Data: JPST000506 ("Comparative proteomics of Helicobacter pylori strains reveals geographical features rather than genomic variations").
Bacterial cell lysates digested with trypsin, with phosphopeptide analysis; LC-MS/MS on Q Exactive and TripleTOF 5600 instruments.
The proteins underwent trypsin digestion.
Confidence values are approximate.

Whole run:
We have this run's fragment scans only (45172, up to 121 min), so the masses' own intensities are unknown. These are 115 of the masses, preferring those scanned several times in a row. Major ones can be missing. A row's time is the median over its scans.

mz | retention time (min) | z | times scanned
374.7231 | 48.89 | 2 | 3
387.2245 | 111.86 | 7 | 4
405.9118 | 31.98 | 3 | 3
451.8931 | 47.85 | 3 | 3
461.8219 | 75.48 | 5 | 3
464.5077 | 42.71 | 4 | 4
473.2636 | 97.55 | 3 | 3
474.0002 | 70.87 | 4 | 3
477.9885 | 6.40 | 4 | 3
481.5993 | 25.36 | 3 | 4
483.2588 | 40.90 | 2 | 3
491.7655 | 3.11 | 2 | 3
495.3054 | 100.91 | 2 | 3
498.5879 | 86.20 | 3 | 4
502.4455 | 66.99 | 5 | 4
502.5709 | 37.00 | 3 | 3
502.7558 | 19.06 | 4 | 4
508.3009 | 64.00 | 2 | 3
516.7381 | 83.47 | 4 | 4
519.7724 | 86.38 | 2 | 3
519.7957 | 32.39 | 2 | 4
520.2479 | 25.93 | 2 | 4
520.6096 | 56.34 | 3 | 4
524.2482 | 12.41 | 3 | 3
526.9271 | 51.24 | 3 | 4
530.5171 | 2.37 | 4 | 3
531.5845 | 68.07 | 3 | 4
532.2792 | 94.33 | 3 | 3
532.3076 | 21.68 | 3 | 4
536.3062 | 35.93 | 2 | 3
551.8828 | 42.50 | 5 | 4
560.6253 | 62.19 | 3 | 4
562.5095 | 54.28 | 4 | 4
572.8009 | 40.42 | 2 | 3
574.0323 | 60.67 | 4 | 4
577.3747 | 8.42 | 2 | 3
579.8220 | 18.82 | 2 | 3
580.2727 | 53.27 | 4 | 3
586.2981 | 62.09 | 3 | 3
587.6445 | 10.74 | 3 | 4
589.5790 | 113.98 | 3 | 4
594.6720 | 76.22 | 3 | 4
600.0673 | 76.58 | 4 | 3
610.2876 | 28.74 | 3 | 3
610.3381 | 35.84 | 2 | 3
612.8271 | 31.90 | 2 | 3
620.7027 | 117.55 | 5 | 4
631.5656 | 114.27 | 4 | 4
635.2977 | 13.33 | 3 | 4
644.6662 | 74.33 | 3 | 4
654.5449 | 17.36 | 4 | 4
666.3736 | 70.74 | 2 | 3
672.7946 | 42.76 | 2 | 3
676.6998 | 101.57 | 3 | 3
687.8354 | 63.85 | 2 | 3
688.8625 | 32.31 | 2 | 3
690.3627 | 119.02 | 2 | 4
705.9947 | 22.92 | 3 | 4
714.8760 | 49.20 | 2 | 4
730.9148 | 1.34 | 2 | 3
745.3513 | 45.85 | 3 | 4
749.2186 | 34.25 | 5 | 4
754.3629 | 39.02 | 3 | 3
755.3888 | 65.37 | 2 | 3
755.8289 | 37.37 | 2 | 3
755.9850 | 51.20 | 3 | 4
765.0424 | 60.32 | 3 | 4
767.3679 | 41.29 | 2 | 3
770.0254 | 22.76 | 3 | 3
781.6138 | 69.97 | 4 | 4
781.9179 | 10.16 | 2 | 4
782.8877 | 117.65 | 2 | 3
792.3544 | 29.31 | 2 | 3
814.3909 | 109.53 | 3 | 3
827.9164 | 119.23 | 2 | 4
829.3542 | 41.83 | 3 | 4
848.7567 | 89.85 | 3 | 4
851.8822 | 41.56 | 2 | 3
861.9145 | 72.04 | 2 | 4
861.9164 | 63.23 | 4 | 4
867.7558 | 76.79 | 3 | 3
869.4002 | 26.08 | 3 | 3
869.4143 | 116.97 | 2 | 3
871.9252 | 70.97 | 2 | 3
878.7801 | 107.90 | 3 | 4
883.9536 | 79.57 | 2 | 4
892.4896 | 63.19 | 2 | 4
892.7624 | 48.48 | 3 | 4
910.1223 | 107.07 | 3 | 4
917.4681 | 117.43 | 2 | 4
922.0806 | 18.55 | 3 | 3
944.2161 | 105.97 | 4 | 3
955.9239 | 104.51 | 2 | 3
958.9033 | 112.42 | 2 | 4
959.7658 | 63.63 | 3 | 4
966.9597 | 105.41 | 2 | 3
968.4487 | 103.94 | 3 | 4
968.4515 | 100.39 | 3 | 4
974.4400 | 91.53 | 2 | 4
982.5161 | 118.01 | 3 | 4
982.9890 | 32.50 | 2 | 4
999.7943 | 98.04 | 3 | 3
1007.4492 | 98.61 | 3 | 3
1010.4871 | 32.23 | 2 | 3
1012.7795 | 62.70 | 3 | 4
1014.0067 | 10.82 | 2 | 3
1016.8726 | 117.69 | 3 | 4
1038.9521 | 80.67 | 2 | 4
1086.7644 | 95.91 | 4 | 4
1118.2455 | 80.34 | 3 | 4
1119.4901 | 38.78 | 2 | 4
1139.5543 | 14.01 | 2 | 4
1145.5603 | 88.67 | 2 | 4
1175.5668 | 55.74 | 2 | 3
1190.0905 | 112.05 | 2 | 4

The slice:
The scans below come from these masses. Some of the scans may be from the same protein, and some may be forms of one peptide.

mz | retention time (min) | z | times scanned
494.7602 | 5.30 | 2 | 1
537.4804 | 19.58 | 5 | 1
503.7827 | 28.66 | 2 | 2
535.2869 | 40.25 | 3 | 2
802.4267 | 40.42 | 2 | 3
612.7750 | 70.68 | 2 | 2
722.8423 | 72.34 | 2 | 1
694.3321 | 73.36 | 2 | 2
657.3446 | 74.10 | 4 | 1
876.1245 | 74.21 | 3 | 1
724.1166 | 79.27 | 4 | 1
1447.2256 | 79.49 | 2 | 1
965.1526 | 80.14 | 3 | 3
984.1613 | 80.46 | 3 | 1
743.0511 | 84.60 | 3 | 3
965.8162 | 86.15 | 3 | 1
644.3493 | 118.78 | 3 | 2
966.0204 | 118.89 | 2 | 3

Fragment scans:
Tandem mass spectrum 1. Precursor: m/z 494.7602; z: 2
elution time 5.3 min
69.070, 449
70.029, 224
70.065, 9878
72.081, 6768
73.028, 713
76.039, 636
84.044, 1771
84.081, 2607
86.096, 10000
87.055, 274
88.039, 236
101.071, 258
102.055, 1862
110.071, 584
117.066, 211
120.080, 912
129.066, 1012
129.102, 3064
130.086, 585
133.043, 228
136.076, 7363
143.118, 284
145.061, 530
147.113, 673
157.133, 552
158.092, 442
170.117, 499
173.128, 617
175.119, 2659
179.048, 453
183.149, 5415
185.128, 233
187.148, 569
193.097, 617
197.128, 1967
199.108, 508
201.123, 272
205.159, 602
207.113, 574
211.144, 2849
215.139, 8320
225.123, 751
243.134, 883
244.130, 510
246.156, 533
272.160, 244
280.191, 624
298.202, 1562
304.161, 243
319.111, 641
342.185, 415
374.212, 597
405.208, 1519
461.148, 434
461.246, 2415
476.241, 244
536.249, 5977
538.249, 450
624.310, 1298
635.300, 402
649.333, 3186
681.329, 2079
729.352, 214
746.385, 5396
Peak labels: 70.065 [imm P] | 84.044 [imm E-H2O] | 86.096 [imm L/I] | 102.055 [a1] | 158.092 [y1-NH3] | 175.119 [y1] | 183.149 [IP-CO internal] | 211.144 [IP internal] | 215.139 [a2] | 225.123 [b2-H2O] | 243.134 [b2] | 304.161 [y2] | 342.185 [PLM internal] | 405.208 [y3] | 536.249 [y4] | 649.333 [y5] | 729.352 [y6-NH3] | 746.385 [y6]
What it could be: {"EIPLMTER": 0.99}

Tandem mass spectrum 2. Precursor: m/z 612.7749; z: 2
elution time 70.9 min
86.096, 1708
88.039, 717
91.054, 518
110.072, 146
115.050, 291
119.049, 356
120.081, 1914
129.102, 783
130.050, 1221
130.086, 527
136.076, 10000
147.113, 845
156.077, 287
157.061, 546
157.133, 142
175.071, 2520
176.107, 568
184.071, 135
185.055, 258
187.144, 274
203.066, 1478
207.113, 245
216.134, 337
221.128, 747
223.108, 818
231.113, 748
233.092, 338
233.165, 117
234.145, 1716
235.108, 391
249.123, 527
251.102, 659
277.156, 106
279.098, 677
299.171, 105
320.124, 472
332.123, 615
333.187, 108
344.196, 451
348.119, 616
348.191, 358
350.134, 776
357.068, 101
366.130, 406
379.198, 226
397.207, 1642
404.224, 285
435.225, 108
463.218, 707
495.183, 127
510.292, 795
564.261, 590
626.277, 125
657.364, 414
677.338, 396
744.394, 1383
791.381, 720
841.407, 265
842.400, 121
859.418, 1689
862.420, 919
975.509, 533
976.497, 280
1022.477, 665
Peak labels: 86.096 [imm L/I] | 88.039 [a1] | 120.081 [imm F] | 129.102 [y1-H2O] | 130.086 [y1-NH3] | 136.076 [imm Y] | 147.113 [y1] | 175.071 [a2] | 185.055 [b2-H2O] | 203.066 [b2] | 207.113 [SF-CO internal] | 216.134 [y2-H2O] | 223.108 [SY-CO internal] | 233.092 [SY-H2O internal] | 234.145 [y2] | 235.108 [SF internal] | 251.102 [SY internal] | 277.156 [LY internal] | 279.098 [YD internal] | 332.123 [DSF-H2O internal] | 348.119 [b3-H2O] | 348.191 [SFL internal] | 350.134 [DSF internal] | 366.130 [b3] | 379.198 [y3-H2O] | 397.207 [y3] | 463.218 [DSFL internal] | 510.292 [y4] | 657.364 [y5] | 744.394 [y6] | 841.407 [y7-H2O] | 842.400 [y7-NH3] | 859.418 [y7] | 1022.477 [y8]
What it could be: {"DSYDSFLYSK": 0.99}

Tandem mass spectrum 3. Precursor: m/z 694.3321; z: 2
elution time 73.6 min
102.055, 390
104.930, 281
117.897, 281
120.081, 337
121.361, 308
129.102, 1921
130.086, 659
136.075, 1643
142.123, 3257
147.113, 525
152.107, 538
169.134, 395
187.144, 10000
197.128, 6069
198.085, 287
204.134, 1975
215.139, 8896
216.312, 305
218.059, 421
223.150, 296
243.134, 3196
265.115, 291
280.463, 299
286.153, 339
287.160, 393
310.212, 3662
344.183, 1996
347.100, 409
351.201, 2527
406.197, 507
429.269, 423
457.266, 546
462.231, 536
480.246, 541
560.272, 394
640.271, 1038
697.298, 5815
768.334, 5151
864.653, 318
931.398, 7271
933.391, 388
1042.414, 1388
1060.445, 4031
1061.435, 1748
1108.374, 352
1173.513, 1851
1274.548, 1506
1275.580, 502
Peak labels: 102.055 [imm E] | 120.081 [imm F] | 129.102 [y1-H2O] | 130.086 [y1-NH3] | 136.075 [imm Y] | 147.113 [y1] | 187.144 [a2] | 197.128 [b2-H2O] | 204.134 [y2] | 215.139 [b2] | 218.059 [GC[Carbamidomethyl] internal] | 243.134 [LE internal] | 310.212 [b3-H2O] | 344.183 [TLE internal] | 347.100 [GC[Carbamidomethyl]E internal] | 351.201 [y3] | 406.197 [LEY internal] | 429.269 [a4] | 457.266 [b4] | 462.231 [y4-H2O] | 480.246 [y4] | 640.271 [y5] | 697.298 [y6] | 768.334 [y7] | 931.398 [y8] | 1060.445 [y9]
What it could be: {"ITLEYAGC[Carbamidomethyl]EFGK": 0.99}

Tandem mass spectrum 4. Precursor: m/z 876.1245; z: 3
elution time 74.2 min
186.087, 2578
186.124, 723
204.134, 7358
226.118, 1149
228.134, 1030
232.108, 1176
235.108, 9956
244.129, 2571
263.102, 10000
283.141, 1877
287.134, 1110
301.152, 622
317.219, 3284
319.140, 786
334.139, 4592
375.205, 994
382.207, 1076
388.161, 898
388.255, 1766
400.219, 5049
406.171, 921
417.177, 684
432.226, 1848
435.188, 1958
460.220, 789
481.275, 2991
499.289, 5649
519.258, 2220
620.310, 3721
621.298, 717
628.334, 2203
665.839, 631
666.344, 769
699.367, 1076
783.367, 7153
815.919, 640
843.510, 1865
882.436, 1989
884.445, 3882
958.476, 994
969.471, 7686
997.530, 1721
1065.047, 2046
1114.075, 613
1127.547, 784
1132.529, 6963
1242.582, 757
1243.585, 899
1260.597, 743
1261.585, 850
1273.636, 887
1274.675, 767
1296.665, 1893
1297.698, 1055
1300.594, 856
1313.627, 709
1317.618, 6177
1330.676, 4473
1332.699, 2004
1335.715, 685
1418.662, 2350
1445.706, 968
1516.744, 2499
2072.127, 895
Peak labels: 186.124 [y2-H2O] | 204.134 [y2] | 244.129 [a3] | 301.152 [GDK internal] | 317.219 [y3] | 382.207 [b4-H2O] | 388.255 [y4] | 400.219 [b4] | 481.275 [b5-H2O] | 499.289 [b5] | 628.334 [b6] | 665.839 [y13++] | 666.344 [y13++ 13C] | 699.367 [b7] | 843.510 [y8] | 884.445 [b9] | 997.530 [b10] | 1114.075 [y22++] | 1296.665 [b13] | 1330.676 [y13] | 1445.706 [y14] | 1516.744 [y15]
What it could be: {"VGDKVEAGQIIADGPSMDRGELALGK": 0.99}

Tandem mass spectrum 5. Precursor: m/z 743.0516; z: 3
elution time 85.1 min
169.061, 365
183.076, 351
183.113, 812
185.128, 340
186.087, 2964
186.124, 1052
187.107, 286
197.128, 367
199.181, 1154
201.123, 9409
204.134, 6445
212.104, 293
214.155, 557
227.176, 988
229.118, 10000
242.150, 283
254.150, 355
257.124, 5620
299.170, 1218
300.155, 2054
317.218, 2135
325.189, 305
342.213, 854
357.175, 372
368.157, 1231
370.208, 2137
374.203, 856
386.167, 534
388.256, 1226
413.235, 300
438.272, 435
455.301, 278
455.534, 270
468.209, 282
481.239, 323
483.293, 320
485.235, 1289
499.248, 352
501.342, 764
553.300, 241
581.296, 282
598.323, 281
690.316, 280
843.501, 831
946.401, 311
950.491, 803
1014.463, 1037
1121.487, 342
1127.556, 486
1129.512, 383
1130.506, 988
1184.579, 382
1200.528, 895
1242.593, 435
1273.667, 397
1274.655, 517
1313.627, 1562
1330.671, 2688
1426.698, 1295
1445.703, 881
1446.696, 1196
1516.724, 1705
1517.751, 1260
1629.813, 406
Compared with scan 4, the neutral mass is about 399.22 Da lighter. Recurring here: that scan's y2, y3, y4, y8, y13, y14 and y15. Shifted by that mass: scan 4's b6 to 229.118 (b2 here), b7 to 300.155 (b3 here), b9 to 485.235 (b5 here), b10 to 598.323 (b6 here).
Peak labels: 185.128 [IA internal] | 186.087 [GQ internal] | 186.124 [y2-H2O] | 187.107 [y2-NH3] | 199.181 [II-CO internal] | 201.123 [a2] | 204.134 [y2] | 214.155 [QI-CO internal] | 227.176 [II internal] | 229.118 [b2] | 242.150 [QI internal] | 257.124 [AGQ internal] | 299.170 [GQI internal] | 300.155 [b3] | 317.218 [y3] | 357.175 [b4] | 370.208 [AGQI internal] | 386.167 [EAGQ internal] | 388.256 [y4] | 468.209 [b5-NH3] | 485.235 [b5] | 501.342 [y5] | 581.296 [b6-NH3] | 598.323 [b6] | 843.501 [y8] | 1273.667 [y12] | 1313.627 [y13-NH3] | 1330.671 [y13] | 1445.703 [y14] | 1446.696 [y14 13C] | 1516.724 [y15] | 1629.813 [y16]
What it could be: {"VEAGQIIADGPSMDRGELALGK": 0.99}

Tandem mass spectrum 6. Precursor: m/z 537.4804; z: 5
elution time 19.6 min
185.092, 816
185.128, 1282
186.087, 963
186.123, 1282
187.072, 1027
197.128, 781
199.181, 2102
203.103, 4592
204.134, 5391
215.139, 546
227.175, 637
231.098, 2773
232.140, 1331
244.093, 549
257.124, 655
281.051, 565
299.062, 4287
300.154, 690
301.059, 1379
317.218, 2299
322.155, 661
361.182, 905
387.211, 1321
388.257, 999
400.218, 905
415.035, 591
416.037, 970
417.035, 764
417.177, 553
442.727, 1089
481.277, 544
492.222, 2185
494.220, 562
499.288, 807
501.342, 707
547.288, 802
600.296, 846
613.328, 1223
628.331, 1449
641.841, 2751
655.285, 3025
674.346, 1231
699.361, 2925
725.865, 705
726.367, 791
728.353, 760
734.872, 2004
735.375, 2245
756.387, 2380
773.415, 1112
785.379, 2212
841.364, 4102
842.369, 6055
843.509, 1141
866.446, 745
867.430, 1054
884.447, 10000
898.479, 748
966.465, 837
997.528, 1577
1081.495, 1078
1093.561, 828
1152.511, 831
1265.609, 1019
Peak labels: no assignments
What it could be: not identified

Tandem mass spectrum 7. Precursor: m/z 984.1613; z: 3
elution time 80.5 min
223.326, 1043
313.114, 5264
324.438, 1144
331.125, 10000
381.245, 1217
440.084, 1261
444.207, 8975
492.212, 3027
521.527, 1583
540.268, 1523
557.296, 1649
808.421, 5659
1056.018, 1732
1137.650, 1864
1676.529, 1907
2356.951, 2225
Peak labels: 313.114 [b3-H2O] | 331.125 [b3] | 444.207 [b4] | 557.296 [b5] | 808.421 [y7]
What it could be: {"[Carbamidomethyl]-GSEILIDDNSEVNANSVISKPTTNTFK": 0.35}

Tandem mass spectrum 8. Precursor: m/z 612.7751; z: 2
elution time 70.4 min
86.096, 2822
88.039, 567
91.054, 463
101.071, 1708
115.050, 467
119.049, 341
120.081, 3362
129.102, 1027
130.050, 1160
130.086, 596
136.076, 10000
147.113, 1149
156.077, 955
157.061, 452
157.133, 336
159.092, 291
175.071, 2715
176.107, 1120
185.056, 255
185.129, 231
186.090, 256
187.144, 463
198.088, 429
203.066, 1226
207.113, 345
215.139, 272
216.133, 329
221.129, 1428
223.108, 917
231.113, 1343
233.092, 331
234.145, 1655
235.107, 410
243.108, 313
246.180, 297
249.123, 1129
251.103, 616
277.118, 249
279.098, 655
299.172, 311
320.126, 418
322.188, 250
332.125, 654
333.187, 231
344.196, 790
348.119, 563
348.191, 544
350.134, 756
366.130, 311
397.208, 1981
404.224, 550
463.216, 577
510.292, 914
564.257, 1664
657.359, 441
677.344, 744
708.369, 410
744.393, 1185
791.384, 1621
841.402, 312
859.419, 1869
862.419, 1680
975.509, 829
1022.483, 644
Same precursor as scan 2. The peaks in common include scan 2's y1, y2, y3, y4, y5, y6, y7 and y8.
Peak labels: 86.096 [imm L/I] | 88.039 [a1] | 120.081 [imm F] | 129.102 [y1-H2O] | 130.086 [y1-NH3] | 136.076 [imm Y] | 147.113 [y1] | 175.071 [a2] | 185.056 [b2-H2O] | 203.066 [b2] | 207.113 [SF-CO internal] | 216.133 [y2-H2O] | 223.108 [SY-CO internal] | 233.092 [SY-H2O internal] | 234.145 [y2] | 235.107 [SF internal] | 251.103 [SY internal] | 279.098 [YD internal] | 332.125 [DSF-H2O internal] | 348.119 [b3-H2O] | 348.191 [SFL internal] | 350.134 [DSF internal] | 366.130 [b3] | 397.208 [y3] | 463.216 [DSFL internal] | 510.292 [y4] | 657.359 [y5] | 744.393 [y6] | 841.402 [y7-H2O] | 859.419 [y7] | 1022.483 [y8]
What it could be: {"DSYDSFLYSK": 0.99}

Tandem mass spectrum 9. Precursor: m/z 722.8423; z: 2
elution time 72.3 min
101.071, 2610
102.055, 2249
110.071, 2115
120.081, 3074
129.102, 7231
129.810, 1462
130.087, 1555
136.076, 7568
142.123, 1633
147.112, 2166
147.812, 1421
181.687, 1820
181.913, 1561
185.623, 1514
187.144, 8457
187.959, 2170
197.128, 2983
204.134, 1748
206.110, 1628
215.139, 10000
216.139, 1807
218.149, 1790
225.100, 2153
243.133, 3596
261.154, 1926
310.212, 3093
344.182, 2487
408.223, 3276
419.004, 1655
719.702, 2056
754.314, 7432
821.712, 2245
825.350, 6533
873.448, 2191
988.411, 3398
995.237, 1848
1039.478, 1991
Peak labels: 102.055 [imm E] | 120.081 [imm F] | 129.102 [y1-H2O] | 130.087 [y1-NH3] | 136.076 [imm Y] | 147.112 [y1] | 187.144 [a2] | 197.128 [b2-H2O] | 204.134 [y2] | 215.139 [b2] | 243.133 [LE internal] | 310.212 [b3-H2O] | 344.182 [TLE internal] | 754.314 [y6] | 825.350 [y7] | 988.411 [y8]
What it could be: {"ITLEYAGC[Carbamidomethyl]E[Carbamidomethyl]FGK": 0.25, "ITLEYAGC[Carbamidomethyl]EFGK[Carbamidomethyl]": 0.10}
The doubt is over which residue is modified.

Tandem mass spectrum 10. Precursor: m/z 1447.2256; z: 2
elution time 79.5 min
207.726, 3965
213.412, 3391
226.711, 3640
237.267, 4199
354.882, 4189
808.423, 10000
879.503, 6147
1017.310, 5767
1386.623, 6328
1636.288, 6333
Peak labels: 808.423 [y7] | 1386.623 [b13]
What it could be: {"GSEILIDDNSEVNANSVISKPTTNTFK": 0.60}

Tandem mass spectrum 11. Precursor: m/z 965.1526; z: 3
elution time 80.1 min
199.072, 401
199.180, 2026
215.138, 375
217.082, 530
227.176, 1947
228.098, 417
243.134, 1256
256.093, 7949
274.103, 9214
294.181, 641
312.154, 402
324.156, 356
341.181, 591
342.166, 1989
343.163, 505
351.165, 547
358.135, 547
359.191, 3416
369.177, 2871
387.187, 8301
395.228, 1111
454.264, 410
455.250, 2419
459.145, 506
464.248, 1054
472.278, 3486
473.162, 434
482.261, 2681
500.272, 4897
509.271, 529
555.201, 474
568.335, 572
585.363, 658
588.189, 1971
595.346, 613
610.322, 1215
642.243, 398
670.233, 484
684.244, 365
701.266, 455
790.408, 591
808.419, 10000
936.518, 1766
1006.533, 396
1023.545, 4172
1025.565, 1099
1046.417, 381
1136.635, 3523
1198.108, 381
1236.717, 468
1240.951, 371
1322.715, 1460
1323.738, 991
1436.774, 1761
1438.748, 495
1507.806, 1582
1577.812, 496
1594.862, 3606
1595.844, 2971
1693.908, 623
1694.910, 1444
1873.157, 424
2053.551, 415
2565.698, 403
Peak labels: 199.072 [SE-H2O internal] | 199.180 [IL-CO internal] | 215.138 [EI-CO internal] | 217.082 [SE internal] | 227.176 [IL internal] | 243.134 [EI internal] | 256.093 [b3-H2O] | 274.103 [b3] | 294.181 [y2] | 343.163 [EVN internal] | 359.191 [a4] | 369.177 [b4-H2O] | 387.187 [b4] | 395.228 [y3] | 472.278 [a5] | 482.261 [b5-H2O] | 500.272 [b5] | 509.271 [y4] | 595.346 [b6-H2O] | 610.322 [y5] | 790.408 [y7-H2O] | 808.419 [y7] | 936.518 [y8] | 1023.545 [y9] | 1136.635 [y10] | 1436.774 [y13] | 1507.806 [y14]
What it could be: {"GSEILIDDNSEVNANSVISKPTTNTFK": 0.99}

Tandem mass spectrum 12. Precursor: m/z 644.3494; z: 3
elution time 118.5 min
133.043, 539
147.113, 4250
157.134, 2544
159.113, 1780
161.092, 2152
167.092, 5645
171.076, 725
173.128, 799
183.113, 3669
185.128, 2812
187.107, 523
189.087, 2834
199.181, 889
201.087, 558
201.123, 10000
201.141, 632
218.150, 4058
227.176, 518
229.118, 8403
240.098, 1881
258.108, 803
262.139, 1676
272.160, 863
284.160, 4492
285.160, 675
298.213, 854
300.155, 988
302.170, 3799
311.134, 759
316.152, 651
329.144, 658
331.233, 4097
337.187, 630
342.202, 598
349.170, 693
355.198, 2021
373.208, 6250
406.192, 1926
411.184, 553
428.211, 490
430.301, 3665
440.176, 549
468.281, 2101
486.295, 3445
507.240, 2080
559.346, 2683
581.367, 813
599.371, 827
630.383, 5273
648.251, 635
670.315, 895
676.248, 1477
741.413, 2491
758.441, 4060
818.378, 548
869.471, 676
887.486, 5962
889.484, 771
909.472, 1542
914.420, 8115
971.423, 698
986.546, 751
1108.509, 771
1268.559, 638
Peak labels: 147.113 [y1] | 157.134 [IA-CO internal] | 159.113 [SV-CO internal] | 161.092 [a2] | 171.076 [b2-H2O] | 185.128 [IA internal] | 187.107 [SV internal] | 189.087 [b2] | 199.181 [II-CO internal] | 201.087 [AE internal] | 201.123 [y2-NH3] | 218.150 [y2] | 227.176 [II internal] | 229.118 [ID internal] | 240.098 [EQ-H2O internal] | 258.108 [EQ internal] | 272.160 [SIA internal] | 284.160 [b3-H2O] | 298.213 [IAI internal] | 300.155 [AEV internal] | 302.170 [b3] | 311.134 [EQA-H2O internal] | 316.152 [SVE internal] | 329.144 [EQA internal] | 331.233 [y3] | 342.202 [IID internal] | 355.198 [b4-H2O] | 373.208 [b4] | 428.211 [VEQA internal] | 430.301 [y4] | 468.281 [b5-H2O] | 486.295 [b5] | 559.346 [y5] | 581.367 [b6-H2O] | 599.371 [b6] | 630.383 [y6] | 741.413 [y7-NH3] | 758.441 [y7] | 869.471 [y8-H2O] | 887.486 [y8] | 986.546 [y9]
What it could be: {"TSIAIIDGSSVEQAEVLAK": 0.99}

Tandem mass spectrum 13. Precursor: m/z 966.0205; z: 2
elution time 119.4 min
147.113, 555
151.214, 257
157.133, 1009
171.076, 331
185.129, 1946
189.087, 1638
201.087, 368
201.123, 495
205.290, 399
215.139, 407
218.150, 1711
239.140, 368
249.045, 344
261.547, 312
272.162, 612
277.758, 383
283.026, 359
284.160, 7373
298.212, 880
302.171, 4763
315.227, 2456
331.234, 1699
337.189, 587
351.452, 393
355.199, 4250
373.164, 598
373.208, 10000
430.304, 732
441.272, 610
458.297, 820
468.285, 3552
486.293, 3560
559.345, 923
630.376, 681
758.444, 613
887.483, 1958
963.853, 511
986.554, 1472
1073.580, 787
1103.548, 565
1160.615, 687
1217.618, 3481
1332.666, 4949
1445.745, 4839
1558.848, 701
The same neutral mass as scan 12, at another charge. Recurring here: that scan's y2, y3, y4, y5, y6, y7, y8 and y9.
Peak labels: 147.113 [y1] | 157.133 [IA-CO internal] | 171.076 [b2-H2O] | 185.129 [IA internal] | 189.087 [b2] | 201.087 [AE internal] | 201.123 [y2-NH3] | 218.150 [y2] | 272.162 [SIA internal] | 284.160 [b3-H2O] | 298.212 [IAI internal] | 302.171 [b3] | 331.234 [y3] | 355.199 [b4-H2O] | 373.208 [b4] | 430.304 [y4] | 458.297 [a5] | 468.285 [b5-H2O] | 486.293 [b5] | 559.345 [y5] | 630.376 [y6] | 758.444 [y7] | 887.483 [y8] | 986.554 [y9] | 1073.580 [y10] | 1160.615 [y11] | 1332.666 [y13] | 1445.745 [y14] | 1558.848 [y15]
What it could be: {"TSIAIIDGSSVEQAEVLAK": 0.99}

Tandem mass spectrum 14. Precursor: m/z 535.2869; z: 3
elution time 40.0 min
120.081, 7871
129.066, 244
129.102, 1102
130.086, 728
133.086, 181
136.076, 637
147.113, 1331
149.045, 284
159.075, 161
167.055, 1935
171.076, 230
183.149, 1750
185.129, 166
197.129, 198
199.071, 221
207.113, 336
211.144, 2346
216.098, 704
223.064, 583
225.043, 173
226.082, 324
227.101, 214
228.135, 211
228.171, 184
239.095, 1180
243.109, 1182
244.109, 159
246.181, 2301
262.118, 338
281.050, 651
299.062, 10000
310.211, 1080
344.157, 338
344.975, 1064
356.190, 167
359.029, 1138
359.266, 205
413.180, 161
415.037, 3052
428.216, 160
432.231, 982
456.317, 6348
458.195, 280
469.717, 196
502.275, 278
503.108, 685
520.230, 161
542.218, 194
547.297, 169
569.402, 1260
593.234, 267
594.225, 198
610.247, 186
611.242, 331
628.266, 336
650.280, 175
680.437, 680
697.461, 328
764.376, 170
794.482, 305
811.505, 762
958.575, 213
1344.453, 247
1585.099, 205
Peak labels: 120.081 [imm F] | 129.102 [y1-H2O] | 130.086 [y1-NH3] | 147.113 [y1] | 183.149 [IP-CO internal] | 199.071 [b2-NH3] | 211.144 [IP internal] | 216.098 [b2] | 228.171 [y2-H2O] | 243.109 [NQ internal] | 246.181 [y2] | 262.118 [FN internal] | 310.211 [PIV internal] | 344.157 [b3] | 359.266 [y3] | 456.317 [y4] | 458.195 [b4] | 542.218 [b5-NH3] | 569.402 [y5] | 628.266 [b6-H2O] | 680.437 [y6-NH3] | 697.461 [y6] | 794.482 [y7-NH3] | 811.505 [y7] | 958.575 [y8]
What it could be: {"TNQNTSFNQIPIVK": 0.99}

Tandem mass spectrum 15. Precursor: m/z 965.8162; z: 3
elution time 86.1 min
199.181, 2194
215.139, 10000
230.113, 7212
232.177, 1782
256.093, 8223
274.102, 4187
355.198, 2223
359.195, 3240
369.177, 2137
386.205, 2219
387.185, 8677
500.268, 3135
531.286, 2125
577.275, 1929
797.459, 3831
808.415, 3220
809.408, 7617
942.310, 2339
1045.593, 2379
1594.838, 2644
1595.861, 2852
Peak labels: 256.093 [b3-H2O] | 274.102 [b3] | 359.195 [a4] | 369.177 [b4-H2O] | 387.185 [b4] | 500.268 [b5] | 808.415 [y7]
What it could be: {"GSEILIDDNSEVSANSVISRPTTNTFK at M+1": 0.45, "GSEILIDDN[Deamidated]SEVSANSVISRPTTNTFK": 0.05, "GSEILIDDNSEVSAN[Deamidated]SVISRPTTNTFK": 0.05}
Either deamidation, or the instrument picked a heavier isotope.

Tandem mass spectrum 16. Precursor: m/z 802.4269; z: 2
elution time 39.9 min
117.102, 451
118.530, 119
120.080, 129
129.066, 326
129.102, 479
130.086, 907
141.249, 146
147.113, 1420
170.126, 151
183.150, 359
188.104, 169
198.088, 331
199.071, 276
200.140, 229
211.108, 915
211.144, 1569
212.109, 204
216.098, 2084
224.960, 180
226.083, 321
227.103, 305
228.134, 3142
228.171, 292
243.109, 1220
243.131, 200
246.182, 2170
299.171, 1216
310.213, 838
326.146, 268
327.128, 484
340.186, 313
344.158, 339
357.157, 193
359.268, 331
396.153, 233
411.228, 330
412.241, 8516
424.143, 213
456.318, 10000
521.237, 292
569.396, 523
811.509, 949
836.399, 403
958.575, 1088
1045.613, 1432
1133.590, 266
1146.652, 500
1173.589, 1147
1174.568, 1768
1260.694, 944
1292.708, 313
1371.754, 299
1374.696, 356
Same neutral mass as scan 14, in a different charge state and at about the same time. Shared peaks include scan 14's b3, y1, y2, y3, y4, y5, y7 and y8.
Peak labels: 120.080 [imm F] | 129.102 [y1-H2O] | 130.086 [y1-NH3] | 147.113 [y1] | 183.150 [IP-CO internal] | 188.104 [a2] | 198.088 [b2-H2O] | 199.071 [b2-NH3] | 211.144 [IP internal] | 216.098 [b2] | 228.171 [y2-H2O] | 243.109 [NQ internal] | 246.182 [y2] | 310.213 [PIV internal] | 326.146 [b3-H2O] | 327.128 [b3-NH3] | 344.158 [b3] | 359.268 [y3] | 456.318 [y4] | 569.396 [y5] | 811.509 [y7] | 958.575 [y8] | 1045.613 [y9] | 1146.652 [y10] | 1260.694 [y11]
What it could be: {"TNQNTSFNQIPIVK": 0.99}

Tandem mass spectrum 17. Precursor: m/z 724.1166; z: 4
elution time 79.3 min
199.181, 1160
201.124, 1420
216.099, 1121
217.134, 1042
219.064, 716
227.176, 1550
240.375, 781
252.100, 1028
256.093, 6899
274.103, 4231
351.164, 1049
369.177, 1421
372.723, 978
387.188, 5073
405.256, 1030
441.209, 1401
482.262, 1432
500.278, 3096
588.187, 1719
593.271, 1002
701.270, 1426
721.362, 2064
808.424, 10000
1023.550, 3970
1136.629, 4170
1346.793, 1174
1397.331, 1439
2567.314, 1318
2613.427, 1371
Same neutral mass as scan 11, at another charge. Shared peaks include scan 11's b3, b4, b5, y7, y9 and y10.
Peak labels: 199.181 [IL-CO internal] | 201.124 [IS internal] | 216.099 [TN internal] | 227.176 [IL internal] | 256.093 [b3-H2O] | 274.103 [b3] | 369.177 [b4-H2O] | 387.188 [b4] | 482.262 [b5-H2O] | 500.278 [b5] | 808.424 [y7] | 1023.550 [y9] | 1136.629 [y10]
What it could be: {"GSEILIDDNSEVNANSVISKPTTNTFK": 0.60}

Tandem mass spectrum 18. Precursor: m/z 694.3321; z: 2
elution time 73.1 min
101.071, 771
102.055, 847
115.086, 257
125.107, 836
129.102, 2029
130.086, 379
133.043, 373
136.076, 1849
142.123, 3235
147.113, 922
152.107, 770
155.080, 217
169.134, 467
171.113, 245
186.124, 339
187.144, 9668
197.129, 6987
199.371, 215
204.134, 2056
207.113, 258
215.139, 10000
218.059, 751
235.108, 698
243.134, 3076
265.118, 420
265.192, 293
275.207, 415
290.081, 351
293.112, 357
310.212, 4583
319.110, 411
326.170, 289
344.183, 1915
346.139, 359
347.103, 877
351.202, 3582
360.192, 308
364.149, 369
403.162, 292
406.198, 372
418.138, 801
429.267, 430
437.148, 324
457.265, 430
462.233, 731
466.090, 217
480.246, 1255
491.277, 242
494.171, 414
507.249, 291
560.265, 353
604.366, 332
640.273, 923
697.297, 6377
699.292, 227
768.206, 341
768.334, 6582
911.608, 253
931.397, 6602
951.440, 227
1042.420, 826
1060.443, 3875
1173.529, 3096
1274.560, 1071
Same precursor as scan 3. The peaks in common include that scan's y2, y3, y4, y5, y6, y7, y8 and y9.
Peak labels: 102.055 [imm E] | 129.102 [y1-H2O] | 130.086 [y1-NH3] | 133.043 [imm C(cam)] | 136.076 [imm Y] | 147.113 [y1] | 186.124 [y2-H2O] | 187.144 [a2] | 197.129 [b2-H2O] | 204.134 [y2] | 207.113 [YA-CO internal] | 215.139 [b2] | 218.059 [GC[Carbamidomethyl] internal] | 235.108 [YA internal] | 243.134 [LE internal] | 265.118 [EY-CO internal] | 290.081 [C[Carbamidomethyl]E internal] | 293.112 [EY internal] | 310.212 [b3-H2O] | 326.170 [TLE-H2O internal] | 344.183 [TLE internal] | 346.139 [EYA-H2O internal] | 347.103 [GC[Carbamidomethyl]E internal] | 351.202 [y3] | 364.149 [EYA internal] | 406.198 [LEY internal] | 418.138 [AGC[Carbamidomethyl]E internal] | 429.267 [a4] | 437.148 [C[Carbamidomethyl]EF internal] | 457.265 [b4] | 462.233 [y4-H2O] | 480.246 [y4] | 494.171 [GC[Carbamidomethyl]EF internal] | 640.273 [y5] | 697.297 [y6] | 768.334 [y7] | 931.397 [y8] | 1042.420 [y9-H2O] | 1060.443 [y9] | 1173.529 [y10] | 1274.560 [y11]
What it could be: {"ITLEYAGC[Carbamidomethyl]EFGK": 0.99}

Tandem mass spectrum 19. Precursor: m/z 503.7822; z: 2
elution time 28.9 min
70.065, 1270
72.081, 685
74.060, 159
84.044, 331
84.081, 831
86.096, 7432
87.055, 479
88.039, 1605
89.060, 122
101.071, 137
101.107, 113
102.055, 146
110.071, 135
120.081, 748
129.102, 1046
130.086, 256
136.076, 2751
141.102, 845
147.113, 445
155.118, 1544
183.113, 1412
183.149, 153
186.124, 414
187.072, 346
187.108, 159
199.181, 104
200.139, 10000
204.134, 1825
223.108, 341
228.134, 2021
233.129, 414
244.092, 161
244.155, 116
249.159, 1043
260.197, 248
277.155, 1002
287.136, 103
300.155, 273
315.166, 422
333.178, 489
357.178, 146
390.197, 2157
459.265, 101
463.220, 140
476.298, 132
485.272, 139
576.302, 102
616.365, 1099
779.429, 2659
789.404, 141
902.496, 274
Peak labels: 84.044 [imm E-H2O] | 84.081 [imm K-NH3] | 86.096 [imm L/I] | 87.055 [a1] | 101.107 [imm K] | 102.055 [imm E] | 129.102 [y1-H2O] | 130.086 [y1-NH3] | 136.076 [imm Y] | 147.113 [y1] | 186.124 [y2-H2O] | 187.072 [GE internal] | 187.108 [y2-NH3] | 200.139 [a2] | 204.134 [y2] | 228.134 [b2] | 244.092 [GEG internal] | 249.159 [IY-CO internal] | 277.155 [IY internal] | 300.155 [LGE internal] | 315.166 [y3-H2O] | 333.178 [y3] | 357.178 [LGEG internal] | 390.197 [y4] | 485.272 [y5-H2O] | 616.365 [y6] | 779.429 [y7]
What it could be: {"NIYILGEGK": 0.99}

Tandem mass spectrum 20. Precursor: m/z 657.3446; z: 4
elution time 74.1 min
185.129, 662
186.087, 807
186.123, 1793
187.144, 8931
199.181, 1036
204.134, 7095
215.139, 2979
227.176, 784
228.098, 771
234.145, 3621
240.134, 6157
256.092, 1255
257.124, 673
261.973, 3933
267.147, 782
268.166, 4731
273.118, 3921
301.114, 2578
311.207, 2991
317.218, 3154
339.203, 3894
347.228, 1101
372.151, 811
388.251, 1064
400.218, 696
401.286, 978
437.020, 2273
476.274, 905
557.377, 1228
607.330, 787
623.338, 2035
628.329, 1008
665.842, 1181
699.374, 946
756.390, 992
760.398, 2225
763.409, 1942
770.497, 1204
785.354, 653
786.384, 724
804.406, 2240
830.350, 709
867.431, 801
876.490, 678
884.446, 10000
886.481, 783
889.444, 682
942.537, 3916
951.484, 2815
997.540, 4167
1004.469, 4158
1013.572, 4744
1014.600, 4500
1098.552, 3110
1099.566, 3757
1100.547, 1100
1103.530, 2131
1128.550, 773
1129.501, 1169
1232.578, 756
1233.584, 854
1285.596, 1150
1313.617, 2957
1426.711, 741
The same neutral mass as scan 4, at another charge and at about the same time. Recurring here: that scan's b6, b7, b9, b10, y2, y3, y4 and y13++.
Peak labels: 186.123 [y2-H2O] | 204.134 [y2] | 257.124 [AGQ internal] | 317.218 [y3] | 388.251 [y4] | 400.218 [b4] | 628.329 [b6] | 665.842 [y13++] | 699.374 [b7] | 756.390 [b8] | 760.398 [b16-H2O++] | 884.446 [b9] | 997.540 [b10]
What it could be: {"VGDKVEAGQIIADGPSMDRGELALGK": 0.90}
Probably co-isolated: APAVLGNNEVDEHFELSK/3 at m/z 656.99, with 234.145 [y2] | 240.134 [b3] | 339.203 [b4] | 347.228 [y3] | 476.274 [y4] | 623.338 [y5] | 889.444 [y7] | 1004.469 [y8] | 1103.530 [y9] | 1232.578 [y10]

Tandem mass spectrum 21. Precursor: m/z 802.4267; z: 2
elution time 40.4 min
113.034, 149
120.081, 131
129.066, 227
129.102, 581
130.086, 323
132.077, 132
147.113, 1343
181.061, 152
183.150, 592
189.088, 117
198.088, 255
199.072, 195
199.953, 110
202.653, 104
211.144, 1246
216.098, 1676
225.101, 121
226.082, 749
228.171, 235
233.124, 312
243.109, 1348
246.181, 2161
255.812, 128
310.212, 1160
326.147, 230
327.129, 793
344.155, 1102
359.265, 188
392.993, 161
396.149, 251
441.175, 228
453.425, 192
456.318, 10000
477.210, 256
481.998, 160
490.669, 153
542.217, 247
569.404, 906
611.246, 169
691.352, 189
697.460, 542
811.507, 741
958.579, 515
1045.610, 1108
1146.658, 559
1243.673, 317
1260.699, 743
The same neutral mass as scan 14, at another charge and at about the same time. The peaks in common include scan 14's y1, y2, y3, y4, y5, y6, y7 and y8.
Peak labels: 120.081 [imm F] | 129.102 [y1-H2O] | 130.086 [y1-NH3] | 147.113 [y1] | 183.150 [IP-CO internal] | 189.088 [TS internal] | 198.088 [b2-H2O] | 199.072 [b2-NH3] | 211.144 [IP internal] | 216.098 [b2] | 228.171 [y2-H2O] | 243.109 [NQ internal] | 246.181 [y2] | 310.212 [PIV internal] | 326.147 [b3-H2O] | 327.129 [b3-NH3] | 344.155 [b3] | 359.265 [y3] | 441.175 [b4-NH3] | 456.318 [y4] | 477.210 [SFNQ internal] | 542.217 [b5-NH3] | 569.404 [y5] | 697.460 [y6] | 811.507 [y7] | 958.579 [y8] | 1045.610 [y9] | 1146.658 [y10] | 1243.673 [y11-NH3] | 1260.699 [y11]
What it could be: {"TNQNTSFNQIPIVK": 0.99}

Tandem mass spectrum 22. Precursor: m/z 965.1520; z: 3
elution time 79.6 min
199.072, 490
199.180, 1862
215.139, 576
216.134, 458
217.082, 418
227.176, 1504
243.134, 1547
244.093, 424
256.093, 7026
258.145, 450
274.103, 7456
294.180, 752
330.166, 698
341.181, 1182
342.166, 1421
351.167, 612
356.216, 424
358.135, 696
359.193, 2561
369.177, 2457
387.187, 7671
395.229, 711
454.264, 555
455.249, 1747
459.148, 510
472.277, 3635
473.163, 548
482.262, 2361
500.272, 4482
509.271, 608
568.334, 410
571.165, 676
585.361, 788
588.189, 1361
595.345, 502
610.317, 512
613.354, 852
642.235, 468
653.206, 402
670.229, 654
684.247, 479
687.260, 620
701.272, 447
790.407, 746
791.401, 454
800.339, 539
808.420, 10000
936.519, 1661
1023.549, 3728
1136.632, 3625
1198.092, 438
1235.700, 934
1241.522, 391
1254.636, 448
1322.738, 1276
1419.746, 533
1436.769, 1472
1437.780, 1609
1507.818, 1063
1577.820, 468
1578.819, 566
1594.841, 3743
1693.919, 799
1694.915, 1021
The same precursor as scan 11. The peaks in common include that scan's y4, y5, y7, y8, y9, y10, y13 and y14.
Peak labels: 199.072 [SE-H2O internal] | 199.180 [IL-CO internal] | 215.139 [EI-CO internal] | 216.134 [SK internal] | 217.082 [SE internal] | 227.176 [IL internal] | 243.134 [EI internal] | 256.093 [b3-H2O] | 274.103 [b3] | 294.180 [y2] | 330.166 [SEI internal] | 356.216 [EIL internal] | 359.193 [a4] | 369.177 [b4-H2O] | 387.187 [b4] | 395.229 [y3] | 472.277 [a5] | 482.262 [b5-H2O] | 500.272 [b5] | 509.271 [y4] | 585.361 [a6] | 595.345 [b6-H2O] | 610.317 [y5] | 613.354 [b6] | 790.407 [y7-H2O] | 791.401 [y7-NH3] | 808.420 [y7] | 936.519 [y8] | 1023.549 [y9] | 1136.632 [y10] | 1235.700 [y11] | 1322.738 [y12] | 1419.746 [y13-NH3] | 1436.769 [y13] | 1437.780 [y13 13C] | 1507.818 [y14]
What it could be: {"GSEILIDDNSEVNANSVISKPTTNTFK": 0.99}

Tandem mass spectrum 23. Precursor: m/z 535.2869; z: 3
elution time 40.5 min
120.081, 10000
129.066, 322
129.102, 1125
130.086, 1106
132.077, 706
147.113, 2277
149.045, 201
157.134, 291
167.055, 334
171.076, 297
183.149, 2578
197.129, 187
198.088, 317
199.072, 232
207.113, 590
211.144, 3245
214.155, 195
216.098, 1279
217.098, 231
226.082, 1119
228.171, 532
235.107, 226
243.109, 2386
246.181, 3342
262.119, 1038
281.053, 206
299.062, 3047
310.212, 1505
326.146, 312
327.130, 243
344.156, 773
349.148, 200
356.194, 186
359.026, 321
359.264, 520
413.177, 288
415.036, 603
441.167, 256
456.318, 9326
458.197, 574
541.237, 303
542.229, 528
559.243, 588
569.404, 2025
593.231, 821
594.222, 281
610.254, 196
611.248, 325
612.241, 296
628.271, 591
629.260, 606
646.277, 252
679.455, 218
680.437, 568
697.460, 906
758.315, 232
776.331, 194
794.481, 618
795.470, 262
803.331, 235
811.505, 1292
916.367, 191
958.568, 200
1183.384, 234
The same precursor as scan 14. Recurring here: scan 14's y1, y2, y3, y4, y5, y6, y7 and y8.
Peak labels: 120.081 [imm F] | 129.102 [y1-H2O] | 130.086 [y1-NH3] | 147.113 [y1] | 183.149 [IP-CO internal] | 198.088 [b2-H2O] | 199.072 [b2-NH3] | 207.113 [SF-CO internal] | 211.144 [IP internal] | 216.098 [b2] | 217.098 [SF-H2O internal] | 228.171 [y2-H2O] | 235.107 [SF internal] | 243.109 [NQ internal] | 246.181 [y2] | 262.119 [FN internal] | 310.212 [PIV internal] | 326.146 [b3-H2O] | 327.130 [b3-NH3] | 344.156 [b3] | 349.148 [SFN internal] | 356.194 [NQI internal] | 359.264 [y3] | 441.167 [b4-NH3] | 456.318 [y4] | 458.197 [b4] | 541.237 [b5-H2O] | 542.229 [b5-NH3] | 559.243 [b5] | 569.404 [y5] | 628.271 [b6-H2O] | 629.260 [b6-NH3] | 646.277 [b6] | 680.437 [y6-NH3] | 697.460 [y6] | 776.331 [b7-NH3] | 794.481 [y7-NH3] | 811.505 [y7] | 958.568 [y8]
What it could be: {"TNQNTSFNQIPIVK": 0.99}

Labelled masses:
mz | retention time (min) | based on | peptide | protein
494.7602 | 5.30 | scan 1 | EIPLMTER | rpoBC
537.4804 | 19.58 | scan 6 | unknown | -
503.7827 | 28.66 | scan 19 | NIYILGEGK | a variant or close relative of rpoBC
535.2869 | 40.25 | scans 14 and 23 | TNQNTSFNQIPIVK | a variant or close relative of rpoBC
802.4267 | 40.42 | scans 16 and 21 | TNQNTSFNQIPIVK | a variant or close relative of rpoBC
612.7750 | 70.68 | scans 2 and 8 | DSYDSFLYSK | rpoBC
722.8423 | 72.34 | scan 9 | ITLEYAGC[Carbamidomethyl]E[Carbamidomethyl]FGK (only a guess) | rpoBC, if the peptide is right
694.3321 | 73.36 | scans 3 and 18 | ITLEYAGC[Carbamidomethyl]EFGK | rpoBC
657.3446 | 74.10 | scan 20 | VGDKVEAGQIIADGPSMDRGELALGK | a variant or close relative of rpoBC
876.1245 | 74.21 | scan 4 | VGDKVEAGQIIADGPSMDRGELALGK | a variant or close relative of rpoBC
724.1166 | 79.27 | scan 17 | GSEILIDDNSEVNANSVISKPTTNTFK (uncertain) | a variant or close relative of rpoBC, if the peptide is right
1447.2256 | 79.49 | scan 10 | GSEILIDDNSEVNANSVISKPTTNTFK (uncertain) | a variant or close relative of rpoBC, if the peptide is right
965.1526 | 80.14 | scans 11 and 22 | GSEILIDDNSEVNANSVISKPTTNTFK | a variant or close relative of rpoBC
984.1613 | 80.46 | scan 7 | [Carbamidomethyl]-GSEILIDDNSEVNANSVISKPTTNTFK (only a guess) | a variant or close relative of rpoBC, if the peptide is right
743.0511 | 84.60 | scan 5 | VEAGQIIADGPSMDRGELALGK | a variant or close relative of rpoBC
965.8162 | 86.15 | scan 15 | GSEILIDDNSEVSANSVISRPTTNTFK at M+1 (only a guess) | a variant or close relative of rpoBC, if the peptide is right
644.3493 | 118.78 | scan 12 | TSIAIIDGSSVEQAEVLAK | a variant or close relative of rpoBC
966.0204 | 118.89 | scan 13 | TSIAIIDGSSVEQAEVLAK | a variant or close relative of rpoBC

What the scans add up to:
- Scans 1, 2, 3, 4, 5, 8, 11, 12, 13, 14, 16, 18, 19, 20, 21, 22 and 23: 9 peptides of Bifunctional DNA-directed RNA polymerase subunit beta-beta' (rpoBC, O25806) or of its close relatives. Scans 7, 9, 10, 15 and 17 may belong here too.